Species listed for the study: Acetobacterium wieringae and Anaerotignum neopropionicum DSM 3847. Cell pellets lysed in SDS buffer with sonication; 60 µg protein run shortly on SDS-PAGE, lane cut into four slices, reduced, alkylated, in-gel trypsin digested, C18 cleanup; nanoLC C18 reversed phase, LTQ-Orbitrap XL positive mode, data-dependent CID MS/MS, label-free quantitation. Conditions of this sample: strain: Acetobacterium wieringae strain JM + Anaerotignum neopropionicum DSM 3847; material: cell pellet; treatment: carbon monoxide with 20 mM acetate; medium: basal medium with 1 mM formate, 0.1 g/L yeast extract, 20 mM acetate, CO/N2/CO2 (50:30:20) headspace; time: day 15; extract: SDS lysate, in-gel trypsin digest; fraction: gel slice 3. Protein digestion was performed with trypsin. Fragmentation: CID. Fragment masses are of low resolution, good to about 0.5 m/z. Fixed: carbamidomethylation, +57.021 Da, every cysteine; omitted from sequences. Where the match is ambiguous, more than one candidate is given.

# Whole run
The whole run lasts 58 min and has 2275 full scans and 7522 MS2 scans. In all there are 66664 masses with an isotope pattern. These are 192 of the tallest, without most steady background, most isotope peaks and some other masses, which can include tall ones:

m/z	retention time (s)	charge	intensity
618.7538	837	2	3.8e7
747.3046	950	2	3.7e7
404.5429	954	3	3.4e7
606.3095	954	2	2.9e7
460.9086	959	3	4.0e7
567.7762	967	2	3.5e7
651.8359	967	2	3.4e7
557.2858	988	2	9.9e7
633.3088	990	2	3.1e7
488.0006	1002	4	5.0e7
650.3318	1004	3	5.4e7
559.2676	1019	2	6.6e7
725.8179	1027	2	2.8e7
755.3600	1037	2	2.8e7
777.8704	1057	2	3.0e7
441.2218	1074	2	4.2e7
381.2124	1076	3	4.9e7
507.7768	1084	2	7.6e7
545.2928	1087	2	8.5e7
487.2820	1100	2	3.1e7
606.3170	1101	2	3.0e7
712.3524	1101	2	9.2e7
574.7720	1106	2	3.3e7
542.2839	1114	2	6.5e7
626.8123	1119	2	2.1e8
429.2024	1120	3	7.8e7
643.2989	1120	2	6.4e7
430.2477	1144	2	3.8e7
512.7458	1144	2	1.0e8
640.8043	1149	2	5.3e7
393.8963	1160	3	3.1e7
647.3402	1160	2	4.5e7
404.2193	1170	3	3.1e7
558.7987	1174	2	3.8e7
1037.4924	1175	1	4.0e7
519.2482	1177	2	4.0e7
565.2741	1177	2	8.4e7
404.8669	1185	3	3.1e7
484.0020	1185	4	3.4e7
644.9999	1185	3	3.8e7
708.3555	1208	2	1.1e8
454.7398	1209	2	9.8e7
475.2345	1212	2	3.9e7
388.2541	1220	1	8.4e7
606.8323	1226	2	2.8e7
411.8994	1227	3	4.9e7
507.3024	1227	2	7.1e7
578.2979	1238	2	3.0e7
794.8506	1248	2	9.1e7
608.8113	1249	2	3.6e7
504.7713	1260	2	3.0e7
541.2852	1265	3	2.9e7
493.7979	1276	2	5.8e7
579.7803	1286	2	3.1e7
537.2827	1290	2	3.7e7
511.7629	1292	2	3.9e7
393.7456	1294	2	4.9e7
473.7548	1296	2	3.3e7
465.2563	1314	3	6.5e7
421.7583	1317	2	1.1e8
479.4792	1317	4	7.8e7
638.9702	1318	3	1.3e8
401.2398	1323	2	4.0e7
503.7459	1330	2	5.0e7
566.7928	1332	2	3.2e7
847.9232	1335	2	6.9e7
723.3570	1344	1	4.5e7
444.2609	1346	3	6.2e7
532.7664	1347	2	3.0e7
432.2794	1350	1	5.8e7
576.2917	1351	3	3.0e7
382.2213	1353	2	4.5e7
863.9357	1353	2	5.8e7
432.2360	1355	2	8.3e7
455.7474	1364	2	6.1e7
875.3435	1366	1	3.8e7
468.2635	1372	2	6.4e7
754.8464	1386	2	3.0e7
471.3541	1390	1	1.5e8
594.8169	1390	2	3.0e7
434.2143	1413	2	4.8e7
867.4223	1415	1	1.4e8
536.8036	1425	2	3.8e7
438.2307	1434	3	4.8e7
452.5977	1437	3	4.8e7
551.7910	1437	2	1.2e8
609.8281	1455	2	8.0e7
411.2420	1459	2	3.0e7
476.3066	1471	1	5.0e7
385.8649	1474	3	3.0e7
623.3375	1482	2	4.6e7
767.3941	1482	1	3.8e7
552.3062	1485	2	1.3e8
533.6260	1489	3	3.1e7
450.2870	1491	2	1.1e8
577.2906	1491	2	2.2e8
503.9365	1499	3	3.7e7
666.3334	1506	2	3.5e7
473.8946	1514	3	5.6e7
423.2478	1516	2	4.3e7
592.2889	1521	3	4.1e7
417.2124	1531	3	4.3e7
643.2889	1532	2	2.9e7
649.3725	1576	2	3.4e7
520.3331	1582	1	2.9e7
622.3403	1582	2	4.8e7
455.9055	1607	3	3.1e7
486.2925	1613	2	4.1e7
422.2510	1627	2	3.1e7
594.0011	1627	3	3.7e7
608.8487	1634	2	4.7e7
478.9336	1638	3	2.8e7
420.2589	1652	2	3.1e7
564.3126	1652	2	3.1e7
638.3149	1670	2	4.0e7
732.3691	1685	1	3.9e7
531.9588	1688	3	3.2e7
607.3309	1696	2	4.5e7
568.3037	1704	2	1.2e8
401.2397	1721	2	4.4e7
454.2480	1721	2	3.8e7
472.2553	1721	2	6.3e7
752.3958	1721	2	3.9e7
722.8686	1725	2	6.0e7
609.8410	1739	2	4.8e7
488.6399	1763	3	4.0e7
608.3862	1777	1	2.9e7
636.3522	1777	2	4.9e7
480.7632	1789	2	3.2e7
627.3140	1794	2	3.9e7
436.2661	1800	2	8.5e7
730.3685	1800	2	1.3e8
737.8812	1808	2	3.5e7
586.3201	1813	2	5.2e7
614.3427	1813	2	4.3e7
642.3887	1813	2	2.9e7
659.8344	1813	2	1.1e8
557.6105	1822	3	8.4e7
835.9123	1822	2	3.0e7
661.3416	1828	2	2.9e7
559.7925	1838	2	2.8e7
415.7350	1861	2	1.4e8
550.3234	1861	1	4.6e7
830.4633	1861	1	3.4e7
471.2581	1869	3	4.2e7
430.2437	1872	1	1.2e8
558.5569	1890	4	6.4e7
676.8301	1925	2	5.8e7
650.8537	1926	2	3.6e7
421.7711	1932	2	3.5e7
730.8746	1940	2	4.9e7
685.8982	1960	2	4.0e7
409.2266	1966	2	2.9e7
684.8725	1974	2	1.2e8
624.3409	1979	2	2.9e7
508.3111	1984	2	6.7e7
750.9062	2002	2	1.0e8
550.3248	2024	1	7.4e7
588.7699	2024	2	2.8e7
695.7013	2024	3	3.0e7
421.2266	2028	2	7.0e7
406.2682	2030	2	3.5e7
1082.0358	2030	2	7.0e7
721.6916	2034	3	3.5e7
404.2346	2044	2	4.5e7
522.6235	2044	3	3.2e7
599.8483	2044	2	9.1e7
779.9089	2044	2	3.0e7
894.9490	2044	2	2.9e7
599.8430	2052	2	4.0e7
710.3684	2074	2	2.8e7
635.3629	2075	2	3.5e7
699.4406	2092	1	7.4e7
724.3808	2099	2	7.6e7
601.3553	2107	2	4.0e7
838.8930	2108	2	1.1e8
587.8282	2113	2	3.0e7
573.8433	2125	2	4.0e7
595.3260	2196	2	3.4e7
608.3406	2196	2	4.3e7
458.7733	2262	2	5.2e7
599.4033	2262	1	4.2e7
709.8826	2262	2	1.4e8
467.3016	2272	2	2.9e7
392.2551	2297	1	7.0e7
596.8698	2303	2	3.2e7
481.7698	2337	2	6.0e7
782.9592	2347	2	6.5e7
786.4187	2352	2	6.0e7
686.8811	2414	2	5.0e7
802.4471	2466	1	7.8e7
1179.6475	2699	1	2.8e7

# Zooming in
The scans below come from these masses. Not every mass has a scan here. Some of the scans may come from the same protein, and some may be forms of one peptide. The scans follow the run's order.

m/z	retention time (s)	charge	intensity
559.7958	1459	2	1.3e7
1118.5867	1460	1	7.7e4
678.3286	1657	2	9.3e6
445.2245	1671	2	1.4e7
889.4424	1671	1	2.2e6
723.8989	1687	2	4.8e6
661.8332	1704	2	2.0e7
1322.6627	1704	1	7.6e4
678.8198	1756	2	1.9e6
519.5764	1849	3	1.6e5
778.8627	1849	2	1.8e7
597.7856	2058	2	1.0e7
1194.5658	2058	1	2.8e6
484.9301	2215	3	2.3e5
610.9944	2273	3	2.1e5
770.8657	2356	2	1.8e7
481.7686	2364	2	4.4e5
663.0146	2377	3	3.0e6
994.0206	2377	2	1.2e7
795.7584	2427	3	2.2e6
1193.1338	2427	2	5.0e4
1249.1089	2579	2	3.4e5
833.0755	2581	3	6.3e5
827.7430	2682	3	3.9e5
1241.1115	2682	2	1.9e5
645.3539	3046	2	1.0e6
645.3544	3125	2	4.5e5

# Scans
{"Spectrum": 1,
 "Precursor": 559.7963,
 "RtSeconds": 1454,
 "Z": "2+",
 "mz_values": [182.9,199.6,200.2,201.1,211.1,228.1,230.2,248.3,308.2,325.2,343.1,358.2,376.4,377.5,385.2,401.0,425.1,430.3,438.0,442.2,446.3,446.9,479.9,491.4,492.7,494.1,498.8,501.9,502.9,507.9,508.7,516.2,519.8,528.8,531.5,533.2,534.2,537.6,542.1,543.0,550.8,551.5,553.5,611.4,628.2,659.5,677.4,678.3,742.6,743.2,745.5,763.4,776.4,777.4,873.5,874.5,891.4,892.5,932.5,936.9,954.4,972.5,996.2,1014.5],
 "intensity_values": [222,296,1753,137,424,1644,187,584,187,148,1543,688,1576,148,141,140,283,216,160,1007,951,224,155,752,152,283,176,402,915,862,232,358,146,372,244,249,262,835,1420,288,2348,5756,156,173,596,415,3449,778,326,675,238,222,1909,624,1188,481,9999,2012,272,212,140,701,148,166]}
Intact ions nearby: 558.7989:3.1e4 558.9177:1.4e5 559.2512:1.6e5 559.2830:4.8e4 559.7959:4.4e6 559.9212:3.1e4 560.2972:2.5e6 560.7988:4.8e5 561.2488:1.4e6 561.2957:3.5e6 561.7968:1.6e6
Shortlist:
1. NIDVWDKTK [99%]
Labelled peaks:
mz,ion
891.4,y7
677.4,y5
550.8,prec-H2O 2+
892.5,y7 isotope
776.4,y6
200.2,a2
228.1,b2
376.4,y3
343.1,b3
873.5,y7-H2O
442.2,b4
446.3,y7 2+
502.9,y8 2+
678.3,y5 isotope
491.4,y4
972.5,b8
358.2,y3-H2O
743.2,b6
777.4,y6 isotope
628.2,b5
248.3,y2
211.1,b2-NH3
659.5,y5-H2O
425.1,b4-NH3
377.5,y3 isotope

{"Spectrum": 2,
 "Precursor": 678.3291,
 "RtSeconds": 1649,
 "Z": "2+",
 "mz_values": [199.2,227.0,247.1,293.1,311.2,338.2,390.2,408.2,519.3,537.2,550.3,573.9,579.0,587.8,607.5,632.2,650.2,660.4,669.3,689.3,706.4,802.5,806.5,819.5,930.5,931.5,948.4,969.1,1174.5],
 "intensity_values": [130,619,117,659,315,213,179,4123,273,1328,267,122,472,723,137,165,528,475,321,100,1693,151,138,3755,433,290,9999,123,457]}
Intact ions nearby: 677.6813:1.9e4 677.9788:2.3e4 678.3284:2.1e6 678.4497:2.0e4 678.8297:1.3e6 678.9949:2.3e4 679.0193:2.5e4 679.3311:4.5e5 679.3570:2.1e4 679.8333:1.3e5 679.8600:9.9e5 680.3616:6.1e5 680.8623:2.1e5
Shortlist:
1. KNGSYGVIEPEY [99%]
Labelled peaks:
mz,ion
948.4,b9
408.2,y3
819.5,b8
706.4,b7
537.2,y4
587.8,b11 2+
293.1,y2-H2O
650.2,y5
1174.5,b11
930.5,b9-H2O
669.3,prec-H2O 2+
311.2,y2
519.3,y4-H2O
550.3,b5
689.3,b7-NH3

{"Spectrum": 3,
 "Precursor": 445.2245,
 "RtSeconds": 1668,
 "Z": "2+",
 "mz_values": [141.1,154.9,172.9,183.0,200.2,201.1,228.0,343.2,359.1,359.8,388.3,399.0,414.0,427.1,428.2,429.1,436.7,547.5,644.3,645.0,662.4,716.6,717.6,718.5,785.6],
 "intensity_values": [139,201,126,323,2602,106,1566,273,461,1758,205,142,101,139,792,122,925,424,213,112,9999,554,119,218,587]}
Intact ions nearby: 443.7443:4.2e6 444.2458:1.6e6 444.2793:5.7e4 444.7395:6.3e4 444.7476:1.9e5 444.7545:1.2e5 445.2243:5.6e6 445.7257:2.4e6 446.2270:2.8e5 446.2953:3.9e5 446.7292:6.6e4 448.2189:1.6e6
Against scan 1, the neutral mass is about 229.14 Da lighter. Recurring here: that scan's b2 and b3. Shifted by that mass, divided by the ion's charge: scan 1's y6 to 547.5 (y4 here), y7 to 662.4 (y5 here), y8 2+ to 388.3 (y6 2+ here).
Shortlist:
1. NIDVWDK [95%]
Labelled peaks:
mz,ion
662.4,y5
200.2,a2
228.0,b2
547.5,y4
343.2,b3
644.3,y5-H2O
388.3,y6 2+

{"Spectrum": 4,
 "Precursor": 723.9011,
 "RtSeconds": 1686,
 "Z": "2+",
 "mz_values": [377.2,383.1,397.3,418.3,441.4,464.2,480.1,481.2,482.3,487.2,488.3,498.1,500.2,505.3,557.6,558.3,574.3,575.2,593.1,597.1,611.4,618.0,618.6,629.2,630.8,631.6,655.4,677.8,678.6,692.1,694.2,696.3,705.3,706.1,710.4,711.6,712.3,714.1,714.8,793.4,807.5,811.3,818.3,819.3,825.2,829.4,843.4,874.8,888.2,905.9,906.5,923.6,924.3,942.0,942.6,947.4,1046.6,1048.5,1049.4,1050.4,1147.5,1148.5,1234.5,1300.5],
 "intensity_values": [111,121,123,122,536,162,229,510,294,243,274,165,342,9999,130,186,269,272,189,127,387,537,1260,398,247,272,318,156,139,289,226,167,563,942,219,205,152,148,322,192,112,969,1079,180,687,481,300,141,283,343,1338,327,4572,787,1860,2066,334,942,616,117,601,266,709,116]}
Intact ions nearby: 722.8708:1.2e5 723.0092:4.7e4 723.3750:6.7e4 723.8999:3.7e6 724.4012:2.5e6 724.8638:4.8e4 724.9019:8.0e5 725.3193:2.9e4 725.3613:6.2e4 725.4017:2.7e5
Shortlist:
1. LVSTVEVTIPM[Oxidation]NK [99%]
Labelled peaks:
mz,ion
505.3,y4
924.3,b9-H2O
947.4,y8
942.6,b9
618.6,y5
818.3,y7
811.3,b8-H2O
1234.5,y11
1147.5,y10
829.4,b8
629.2,b6
611.4,b6-H2O
500.2,b5
1046.6,y9
714.8,prec-H2O 2+
574.3,y10 2+
1148.5,y10 isotope
487.2,y4-H2O
710.4,b7-H2O
819.3,y7 isotope

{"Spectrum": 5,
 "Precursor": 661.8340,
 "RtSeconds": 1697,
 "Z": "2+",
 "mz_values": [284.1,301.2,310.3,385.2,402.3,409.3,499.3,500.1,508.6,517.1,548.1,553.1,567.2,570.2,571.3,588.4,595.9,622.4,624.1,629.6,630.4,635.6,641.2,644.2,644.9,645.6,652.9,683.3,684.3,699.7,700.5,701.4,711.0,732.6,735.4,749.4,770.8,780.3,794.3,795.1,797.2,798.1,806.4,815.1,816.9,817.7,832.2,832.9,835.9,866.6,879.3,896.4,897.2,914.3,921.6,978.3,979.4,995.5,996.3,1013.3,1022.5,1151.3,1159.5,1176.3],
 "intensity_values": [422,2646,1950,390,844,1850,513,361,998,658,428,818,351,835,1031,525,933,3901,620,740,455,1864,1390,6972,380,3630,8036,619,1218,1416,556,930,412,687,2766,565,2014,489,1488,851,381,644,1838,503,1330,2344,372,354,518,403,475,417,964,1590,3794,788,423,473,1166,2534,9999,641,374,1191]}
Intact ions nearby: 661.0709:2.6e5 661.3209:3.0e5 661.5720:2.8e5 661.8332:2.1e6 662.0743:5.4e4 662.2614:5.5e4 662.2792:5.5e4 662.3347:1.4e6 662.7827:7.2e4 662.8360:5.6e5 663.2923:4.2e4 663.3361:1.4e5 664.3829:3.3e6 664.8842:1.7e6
Shortlist:
1. NGETDALNVVYK [99%]
Labelled peaks:
mz,ion
1022.5,y9
652.9,prec-H2O 2+
622.4,y5
921.6,y8
735.4,y6
301.2,b3
1013.3,b10
310.3,y2
409.3,y3
806.4,y7
914.3,b9
684.3,b7-NH3
571.3,b6-NH3
508.6,y4
595.9,y11-H2O 2+
701.4,b7
402.3,b4
570.2,b6-H2O
517.1,b5
683.3,b7-H2O
588.4,b6
499.3,b5-H2O
995.5,b10-H2O
284.1,b3-NH3
896.4,b9-H2O
385.2,b4-NH3
1159.5,b11-NH3

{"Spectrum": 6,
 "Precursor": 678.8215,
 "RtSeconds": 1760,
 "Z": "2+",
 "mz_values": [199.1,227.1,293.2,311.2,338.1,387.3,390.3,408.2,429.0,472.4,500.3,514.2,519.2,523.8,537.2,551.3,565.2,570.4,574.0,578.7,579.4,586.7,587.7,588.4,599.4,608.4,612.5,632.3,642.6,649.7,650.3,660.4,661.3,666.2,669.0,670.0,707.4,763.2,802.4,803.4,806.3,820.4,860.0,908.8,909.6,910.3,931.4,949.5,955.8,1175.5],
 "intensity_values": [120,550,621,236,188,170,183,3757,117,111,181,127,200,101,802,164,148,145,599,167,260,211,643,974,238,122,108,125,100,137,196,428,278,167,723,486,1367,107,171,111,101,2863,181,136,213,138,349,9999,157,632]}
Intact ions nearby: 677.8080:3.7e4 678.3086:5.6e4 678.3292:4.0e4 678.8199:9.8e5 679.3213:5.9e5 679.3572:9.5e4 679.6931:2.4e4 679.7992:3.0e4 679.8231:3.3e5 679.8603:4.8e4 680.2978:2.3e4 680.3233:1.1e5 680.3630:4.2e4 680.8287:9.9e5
Relative to scan 2, this peptide measures about 0.98 Da heavier. Recurring here: scan 2's y2, y3, y4 and y5.
Shortlist:
1. KN[Deamidated]GSYGVIEPEY [90%]
Labelled peaks:
mz,ion
949.5,b9
408.2,y3
820.4,b8
707.4,b7
588.4,b11 2+
537.2,y4
1175.5,b11
293.2,y2-H2O
227.1,b2-NH3
931.4,b9-H2O
311.2,y2
519.2,y4-H2O
650.3,y5

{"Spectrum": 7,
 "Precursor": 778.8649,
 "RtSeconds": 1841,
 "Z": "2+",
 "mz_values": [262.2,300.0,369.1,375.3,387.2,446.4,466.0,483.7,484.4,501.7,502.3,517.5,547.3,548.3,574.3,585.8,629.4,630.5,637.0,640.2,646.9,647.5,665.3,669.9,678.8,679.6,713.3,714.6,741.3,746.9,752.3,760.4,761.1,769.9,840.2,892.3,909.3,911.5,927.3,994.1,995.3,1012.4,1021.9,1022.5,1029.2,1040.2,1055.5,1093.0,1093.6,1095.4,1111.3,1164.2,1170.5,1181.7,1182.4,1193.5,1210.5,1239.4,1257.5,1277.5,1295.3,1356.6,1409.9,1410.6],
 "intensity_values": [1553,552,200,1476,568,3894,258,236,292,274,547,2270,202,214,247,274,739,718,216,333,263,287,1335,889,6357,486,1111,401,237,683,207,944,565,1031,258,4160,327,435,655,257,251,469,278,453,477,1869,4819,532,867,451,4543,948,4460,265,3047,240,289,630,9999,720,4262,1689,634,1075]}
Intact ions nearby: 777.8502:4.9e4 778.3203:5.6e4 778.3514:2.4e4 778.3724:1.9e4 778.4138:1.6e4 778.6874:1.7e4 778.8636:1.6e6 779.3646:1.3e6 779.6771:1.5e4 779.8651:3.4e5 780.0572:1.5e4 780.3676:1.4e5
Shortlist:
1. AEVSDYDM[Oxidation]IAALDK [99%]
Labelled peaks:
mz,ion
1257.5,y11
678.8,y12 2+
1055.5,y9
1111.3,b10
1170.5,y10
1295.3,b12
892.3,y8
446.4,y4
1182.4,b11
517.5,y5
1040.2,b9
1356.6,y12
262.2,y2
375.3,y3
665.3,b6
1410.6,b13
769.9,prec-H2O 2+
760.4,y7-NH3
669.9,y12-H2O 2+
1093.6,b10-H2O
629.4,y11 2+
1277.5,b12-H2O
927.3,b8
1239.4,y11-H2O
387.2,b4
300.0,b3
502.3,b5
1012.4,a9
1022.5,b9-H2O
909.3,b8-H2O
585.8,y10 2+
369.1,b4-H2O

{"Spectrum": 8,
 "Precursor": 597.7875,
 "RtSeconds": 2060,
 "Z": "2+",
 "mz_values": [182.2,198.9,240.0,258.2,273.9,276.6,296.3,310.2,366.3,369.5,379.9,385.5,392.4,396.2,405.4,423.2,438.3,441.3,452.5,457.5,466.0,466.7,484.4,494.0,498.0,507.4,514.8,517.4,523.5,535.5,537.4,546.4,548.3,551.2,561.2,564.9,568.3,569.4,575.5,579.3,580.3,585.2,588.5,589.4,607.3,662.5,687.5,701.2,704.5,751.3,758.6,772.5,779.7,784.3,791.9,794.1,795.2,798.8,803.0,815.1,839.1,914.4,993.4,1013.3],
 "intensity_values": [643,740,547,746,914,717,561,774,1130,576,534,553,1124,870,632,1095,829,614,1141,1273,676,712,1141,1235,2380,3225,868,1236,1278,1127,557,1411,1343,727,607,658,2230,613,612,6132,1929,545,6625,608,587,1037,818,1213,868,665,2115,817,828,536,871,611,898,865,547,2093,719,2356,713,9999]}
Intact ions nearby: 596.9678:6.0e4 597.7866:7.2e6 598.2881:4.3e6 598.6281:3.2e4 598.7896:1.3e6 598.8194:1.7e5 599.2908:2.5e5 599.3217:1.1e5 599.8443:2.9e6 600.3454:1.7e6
Compared with scan 5, the neutral mass is about 128.09 Da lighter. Shared peaks include that scan's b7, b9 and b10. Moved by the same mass: that scan's y2 to 182.2 (y1 here), y5 to 494.0 (y4 here), y6 to 607.3 (y5 here).
Shortlist:
1. NGETDALNVVY [99%]
Labelled peaks:
mz,ion
1013.3,b10
588.5,prec-H2O 2+
914.4,b9
815.1,b8
494.0,y4
701.2,b7
182.2,y1
607.3,y5

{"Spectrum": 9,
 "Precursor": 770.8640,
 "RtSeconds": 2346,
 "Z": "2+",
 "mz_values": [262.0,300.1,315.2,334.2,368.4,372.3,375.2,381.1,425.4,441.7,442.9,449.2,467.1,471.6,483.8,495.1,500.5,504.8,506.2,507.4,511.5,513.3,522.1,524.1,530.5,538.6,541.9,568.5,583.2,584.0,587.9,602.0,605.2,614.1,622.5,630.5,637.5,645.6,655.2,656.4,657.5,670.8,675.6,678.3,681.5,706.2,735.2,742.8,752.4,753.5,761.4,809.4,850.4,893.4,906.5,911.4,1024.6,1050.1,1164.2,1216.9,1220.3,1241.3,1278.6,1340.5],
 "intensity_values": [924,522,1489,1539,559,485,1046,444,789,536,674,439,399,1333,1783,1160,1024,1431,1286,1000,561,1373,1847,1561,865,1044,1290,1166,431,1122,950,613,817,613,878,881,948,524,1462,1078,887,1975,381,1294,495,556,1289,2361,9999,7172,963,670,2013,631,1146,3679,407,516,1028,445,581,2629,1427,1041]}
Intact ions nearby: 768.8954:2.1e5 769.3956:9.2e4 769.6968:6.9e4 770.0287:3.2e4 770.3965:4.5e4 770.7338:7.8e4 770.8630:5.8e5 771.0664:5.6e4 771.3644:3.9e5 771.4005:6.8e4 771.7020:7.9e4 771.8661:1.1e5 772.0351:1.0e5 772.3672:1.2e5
Relative to scan 7, this peptide measures about 16.00 Da lighter. Shared peaks include scan 7's b3, y2 and y3. Shifted by that mass, divided by the ion's charge: that scan's b8 to 911.4, b9 to 1024.6, y11 to 1241.3, y12 to 1340.5, y12 2+ to 670.8.
Shortlist:
1. AEVSDYDMIAALDK [99%]
Labelled peaks:
mz,ion
752.4,a7
911.4,b8
1241.3,y11
670.8,y12 2+
375.2,y3
1340.5,y12
761.4,y7
262.0,y2
630.5,y6
893.4,b8-H2O
300.1,b3
372.3,y7-H2O 2+
381.1,y7 2+
1024.6,b9

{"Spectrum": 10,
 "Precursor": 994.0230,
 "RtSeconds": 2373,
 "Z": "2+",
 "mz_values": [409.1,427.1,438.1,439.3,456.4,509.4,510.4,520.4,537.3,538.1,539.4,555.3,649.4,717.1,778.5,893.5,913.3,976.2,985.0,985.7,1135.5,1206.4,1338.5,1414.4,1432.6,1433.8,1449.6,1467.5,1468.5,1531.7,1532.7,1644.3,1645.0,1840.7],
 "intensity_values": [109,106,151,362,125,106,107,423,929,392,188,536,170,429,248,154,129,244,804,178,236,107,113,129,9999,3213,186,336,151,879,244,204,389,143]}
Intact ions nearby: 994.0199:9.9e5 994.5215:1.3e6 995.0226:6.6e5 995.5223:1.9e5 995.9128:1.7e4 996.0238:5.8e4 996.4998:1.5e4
Shortlist:
1. QTILVPEAELDEEPLYK [99%]
Labelled peaks:
mz,ion
1432.6,y12
1433.8,y12 isotope
537.3,b5-H2O
1531.7,y13
985.0,prec-H2O 2+
555.3,b5
717.1,y12 2+
520.4,y4
1645.0,y14
439.3,b4-NH3
1467.5,b13
778.5,y6
1532.7,y13 isotope
1135.5,y9
649.4,y5
893.5,y7
1468.5,b13 isotope

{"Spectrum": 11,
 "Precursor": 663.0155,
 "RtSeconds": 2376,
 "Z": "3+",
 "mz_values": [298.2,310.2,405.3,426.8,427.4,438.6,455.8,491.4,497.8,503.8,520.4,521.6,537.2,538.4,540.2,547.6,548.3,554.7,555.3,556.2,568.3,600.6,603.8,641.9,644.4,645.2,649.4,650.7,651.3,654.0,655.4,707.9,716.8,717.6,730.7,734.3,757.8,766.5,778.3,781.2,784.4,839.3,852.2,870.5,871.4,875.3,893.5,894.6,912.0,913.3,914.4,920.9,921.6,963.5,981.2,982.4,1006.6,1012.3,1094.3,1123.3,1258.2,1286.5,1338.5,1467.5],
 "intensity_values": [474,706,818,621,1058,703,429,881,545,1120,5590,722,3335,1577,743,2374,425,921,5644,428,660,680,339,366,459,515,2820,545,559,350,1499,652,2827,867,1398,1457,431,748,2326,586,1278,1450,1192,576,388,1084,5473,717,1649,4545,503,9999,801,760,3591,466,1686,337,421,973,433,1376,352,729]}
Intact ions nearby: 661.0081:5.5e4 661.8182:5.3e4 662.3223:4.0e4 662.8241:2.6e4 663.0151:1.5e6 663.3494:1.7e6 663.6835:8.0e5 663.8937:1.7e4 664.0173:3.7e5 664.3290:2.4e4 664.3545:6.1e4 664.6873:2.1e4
Same neutral mass as scan 10, at another charge and at about the same time. The peaks in common include scan 10's b5, y4, y5, y6, y7 and y12 2+.
Shortlist:
1. QTILVPEAELDEEPLYK [99%]
Labelled peaks:
mz,ion
920.9,b16 2+
555.3,b5
520.4,y4
893.5,y7
537.2,b5-H2O
716.8,y12 2+
649.4,y5
547.6,b10 2+
778.3,y6
1006.6,y8
912.0,b16-H2O 2+
734.3,b13 2+
839.3,b15 2+
503.8,y8 2+
875.3,y7-H2O
491.4,b9 2+
405.3,y3-H2O
963.5,b9-H2O
766.5,y13 2+
521.6,y4 isotope
894.6,y7 isotope
310.2,y2
568.3,y9 2+
707.9,y12-H2O 2+
426.8,b8 2+
870.5,y15-H2O 2+
556.2,b5 isotope
1338.5,b12
603.8,y10 2+

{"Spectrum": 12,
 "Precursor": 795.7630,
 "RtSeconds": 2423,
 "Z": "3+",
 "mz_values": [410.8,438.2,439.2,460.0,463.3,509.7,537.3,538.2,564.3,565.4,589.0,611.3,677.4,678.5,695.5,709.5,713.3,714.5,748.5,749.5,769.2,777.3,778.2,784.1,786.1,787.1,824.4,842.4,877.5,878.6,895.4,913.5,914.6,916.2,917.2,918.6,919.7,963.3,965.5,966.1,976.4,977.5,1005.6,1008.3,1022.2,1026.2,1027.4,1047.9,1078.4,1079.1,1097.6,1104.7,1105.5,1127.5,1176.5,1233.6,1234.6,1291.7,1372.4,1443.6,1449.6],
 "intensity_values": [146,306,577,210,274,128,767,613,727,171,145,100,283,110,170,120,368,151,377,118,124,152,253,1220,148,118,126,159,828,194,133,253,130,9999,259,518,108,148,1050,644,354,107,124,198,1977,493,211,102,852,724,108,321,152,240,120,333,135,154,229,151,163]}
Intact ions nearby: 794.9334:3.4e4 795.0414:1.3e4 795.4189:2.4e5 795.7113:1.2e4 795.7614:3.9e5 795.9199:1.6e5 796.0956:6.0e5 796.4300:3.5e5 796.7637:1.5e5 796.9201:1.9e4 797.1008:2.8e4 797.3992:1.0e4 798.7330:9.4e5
Relative to scan 11, the neutral mass is about 398.24 Da heavier. Shifted by that mass, divided by the ion's charge: that scan's y4 to 918.6 (y7 here), y12 2+ to 916.2 (y15 2+ here), y13 2+ to 965.5 (y16 2+ here).
Shortlist:
1. QTILVPEAELDEEPLYKIER [90%]
Labelled peaks:
mz,ion
916.2,y15 2+
1022.2,y17 2+
965.5,y16 2+
1078.4,y18 2+
537.3,b5-H2O
439.2,b4-NH3
918.6,y7
438.2,b4-H2O
460.0,y7 2+
919.7,y7 isotope

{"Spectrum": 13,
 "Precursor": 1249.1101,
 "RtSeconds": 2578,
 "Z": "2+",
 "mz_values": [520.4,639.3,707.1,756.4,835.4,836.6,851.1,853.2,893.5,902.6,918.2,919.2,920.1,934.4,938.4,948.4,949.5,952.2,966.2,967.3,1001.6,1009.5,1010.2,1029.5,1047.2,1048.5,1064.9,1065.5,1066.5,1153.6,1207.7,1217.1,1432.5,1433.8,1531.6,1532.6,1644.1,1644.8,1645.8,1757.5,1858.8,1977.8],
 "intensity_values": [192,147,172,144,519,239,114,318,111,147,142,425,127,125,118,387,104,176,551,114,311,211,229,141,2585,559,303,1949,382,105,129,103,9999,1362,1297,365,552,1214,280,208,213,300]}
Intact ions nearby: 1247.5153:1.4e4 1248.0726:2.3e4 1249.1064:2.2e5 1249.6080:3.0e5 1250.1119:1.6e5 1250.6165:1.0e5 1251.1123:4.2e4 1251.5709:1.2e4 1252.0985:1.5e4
Relative to scan 10, the neutral mass is about 510.17 Da heavier. Shared peaks include scan 10's y12, y13 and y14. Shifted by that mass: scan 10's b5 to 1065.5 (b9 here), b13 to 1977.8 (b17 here).
Shortlist:
1. M[Oxidation]AEYQTILVPEAELDEEPLYK [90%]
Labelled peaks:
mz,ion
1432.5,y12
1047.2,b9-H2O
1065.5,b9
1531.6,y13
1644.8,y14
966.2,b8
835.4,b7-H2O
948.4,b8-H2O
1066.5,b9 isotope
1532.6,y13 isotope
853.2,b7
1977.8,b17
1645.8,y14 isotope
1858.8,y16
967.3,b8 isotope

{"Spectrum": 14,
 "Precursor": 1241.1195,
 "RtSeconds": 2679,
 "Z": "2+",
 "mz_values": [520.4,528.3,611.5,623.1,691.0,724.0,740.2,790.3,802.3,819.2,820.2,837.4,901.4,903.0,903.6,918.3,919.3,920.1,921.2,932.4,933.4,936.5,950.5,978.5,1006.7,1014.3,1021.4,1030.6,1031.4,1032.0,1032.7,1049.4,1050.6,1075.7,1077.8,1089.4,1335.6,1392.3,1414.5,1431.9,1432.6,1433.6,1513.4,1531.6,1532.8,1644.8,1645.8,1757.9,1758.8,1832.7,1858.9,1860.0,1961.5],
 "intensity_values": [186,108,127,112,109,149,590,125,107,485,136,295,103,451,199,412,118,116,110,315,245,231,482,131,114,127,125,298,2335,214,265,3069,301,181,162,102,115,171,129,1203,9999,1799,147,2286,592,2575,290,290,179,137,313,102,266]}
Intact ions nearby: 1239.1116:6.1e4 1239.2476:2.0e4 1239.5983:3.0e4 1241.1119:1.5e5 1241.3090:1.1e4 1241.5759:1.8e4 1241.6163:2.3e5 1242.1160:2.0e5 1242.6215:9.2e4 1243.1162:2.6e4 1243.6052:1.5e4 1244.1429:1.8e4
Against scan 13, the neutral mass is about 15.98 Da lighter. The peaks in common include scan 13's y12, y13, y14 and y16. Shifted by that mass: that scan's b7 to 837.4, b8 to 950.5, b9 to 1049.4.
Shortlist:
1. MAEYQTILVPEAELDEEPLYK [99%]
Labelled peaks:
mz,ion
1432.6,y12
1049.4,b9
1644.8,y14
1031.4,b9-H2O
1531.6,y13
1433.6,y12 isotope
1532.8,y13 isotope
819.2,b7-H2O
950.5,b8
932.4,b8-H2O
1858.9,y16
1050.6,b9 isotope
837.4,b7
1757.9,y15
1645.8,y14 isotope
1758.8,y15 isotope
1860.0,y16 isotope

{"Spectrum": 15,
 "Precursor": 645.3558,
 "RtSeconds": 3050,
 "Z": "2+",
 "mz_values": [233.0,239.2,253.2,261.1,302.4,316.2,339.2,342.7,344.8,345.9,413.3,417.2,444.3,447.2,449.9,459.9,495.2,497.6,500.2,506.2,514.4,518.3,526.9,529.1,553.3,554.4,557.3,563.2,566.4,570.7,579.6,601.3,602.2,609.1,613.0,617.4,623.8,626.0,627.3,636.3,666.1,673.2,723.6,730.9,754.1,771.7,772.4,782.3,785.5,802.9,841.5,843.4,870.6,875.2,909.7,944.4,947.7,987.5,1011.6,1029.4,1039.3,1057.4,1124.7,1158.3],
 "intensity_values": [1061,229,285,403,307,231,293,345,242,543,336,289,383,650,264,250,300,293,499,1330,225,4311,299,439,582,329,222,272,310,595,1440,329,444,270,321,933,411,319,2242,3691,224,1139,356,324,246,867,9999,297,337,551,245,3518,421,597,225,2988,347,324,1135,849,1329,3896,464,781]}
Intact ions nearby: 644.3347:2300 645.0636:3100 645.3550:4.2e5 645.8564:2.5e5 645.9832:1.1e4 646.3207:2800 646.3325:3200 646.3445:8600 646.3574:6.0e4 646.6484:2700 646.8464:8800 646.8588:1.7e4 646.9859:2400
Shortlist:
1. LFPEDAVATITL [99%]
Labelled peaks:
mz,ion
772.4,b7
518.3,y5
1057.4,b10
636.3,prec-H2O 2+
843.4,b8
944.4,b9
1039.3,b10-H2O
673.2,b6
1011.6,y10-H2O
233.0,y2 or a2
617.4,y6
1029.4,y10
447.2,y4
500.2,y5-H2O
602.2,b5
261.1,b2
785.5,y8-H2O

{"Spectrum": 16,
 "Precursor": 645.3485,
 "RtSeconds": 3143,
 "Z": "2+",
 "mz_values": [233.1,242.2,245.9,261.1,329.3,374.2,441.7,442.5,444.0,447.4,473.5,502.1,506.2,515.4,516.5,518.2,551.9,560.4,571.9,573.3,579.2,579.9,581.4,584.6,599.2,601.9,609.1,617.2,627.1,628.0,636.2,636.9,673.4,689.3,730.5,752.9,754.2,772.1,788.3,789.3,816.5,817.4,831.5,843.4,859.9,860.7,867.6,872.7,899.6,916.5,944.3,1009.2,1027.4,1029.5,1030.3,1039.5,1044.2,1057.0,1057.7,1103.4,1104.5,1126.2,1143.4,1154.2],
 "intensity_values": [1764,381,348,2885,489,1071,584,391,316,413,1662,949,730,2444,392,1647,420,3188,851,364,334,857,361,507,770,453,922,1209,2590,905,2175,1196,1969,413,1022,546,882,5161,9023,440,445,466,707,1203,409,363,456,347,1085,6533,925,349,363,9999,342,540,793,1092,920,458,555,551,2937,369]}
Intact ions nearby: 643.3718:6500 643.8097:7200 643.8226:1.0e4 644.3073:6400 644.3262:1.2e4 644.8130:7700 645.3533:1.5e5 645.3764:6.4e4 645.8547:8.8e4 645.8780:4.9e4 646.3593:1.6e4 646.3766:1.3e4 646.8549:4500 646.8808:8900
Same precursor as scan 15, but 2 min later. The peaks in common include that scan's b7, b8, b9, b10, y4, y5, y6 and y10.
Shortlist:
1. LFPEDAVATITL [90%]
Labelled peaks:
mz,ion
1029.5,y10
916.5,a9
772.1,b7
261.1,b2
636.2,prec-H2O 2+
673.4,b6
233.1,y2 or a2
518.2,y5
617.2,y6
843.4,b8
944.3,b9
1057.7,b10
599.2,y6-H2O
1039.5,b10-H2O
447.4,y4
1030.3,y10 isotope

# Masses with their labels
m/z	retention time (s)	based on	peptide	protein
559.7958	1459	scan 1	NIDVWDKTK	yvyD
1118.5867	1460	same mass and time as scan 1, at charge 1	NIDVWDKTK	yvyD
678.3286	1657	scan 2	KNGSYGVIEPEY	yvyD
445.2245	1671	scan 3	NIDVWDK	yvyD
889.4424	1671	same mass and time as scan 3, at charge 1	NIDVWDK	yvyD
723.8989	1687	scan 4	LVSTVEVTIPM[Oxidation]NK	yvyD
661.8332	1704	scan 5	NGETDALNVVYK	yvyD
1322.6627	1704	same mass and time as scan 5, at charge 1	NGETDALNVVYK	yvyD
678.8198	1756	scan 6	KN[Deamidated]GSYGVIEPEY	yvyD
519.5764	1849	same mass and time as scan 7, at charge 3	AEVSDYDM[Oxidation]IAALDK	yvyD
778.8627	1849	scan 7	AEVSDYDM[Oxidation]IAALDK	yvyD
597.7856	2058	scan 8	NGETDALNVVY	yvyD
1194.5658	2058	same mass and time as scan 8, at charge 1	NGETDALNVVY	yvyD
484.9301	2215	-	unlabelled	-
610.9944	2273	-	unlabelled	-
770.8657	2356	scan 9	AEVSDYDMIAALDK	yvyD
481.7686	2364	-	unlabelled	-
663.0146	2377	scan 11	QTILVPEAELDEEPLYK	yvyD
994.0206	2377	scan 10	QTILVPEAELDEEPLYK	yvyD
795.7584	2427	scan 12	QTILVPEAELDEEPLYKIER	yvyD
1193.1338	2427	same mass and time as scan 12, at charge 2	QTILVPEAELDEEPLYKIER	yvyD
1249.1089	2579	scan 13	M[Oxidation]AEYQTILVPEAELDEEPLYK	yvyD
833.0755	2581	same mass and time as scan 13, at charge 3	M[Oxidation]AEYQTILVPEAELDEEPLYK	yvyD
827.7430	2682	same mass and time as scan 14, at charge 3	MAEYQTILVPEAELDEEPLYK	yvyD
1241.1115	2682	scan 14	MAEYQTILVPEAELDEEPLYK	yvyD
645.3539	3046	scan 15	LFPEDAVATITL	yvyD
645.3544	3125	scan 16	LFPEDAVATITL	yvyD

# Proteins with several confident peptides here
- Scans 1, 2, 3, 4, 5, 6, 7, 8, 9, 10, 11, 12, 13, 14, 15 and 16: 11 peptides of Ribosome hibernation promoting factor (yvyD, A0A136WIR5, Anaerotignum neopropionicum). These scans cover residues 9-17, 30-41, 46-58, 63-76, 104-127, 157-168 and 170-181 of its 181 residues.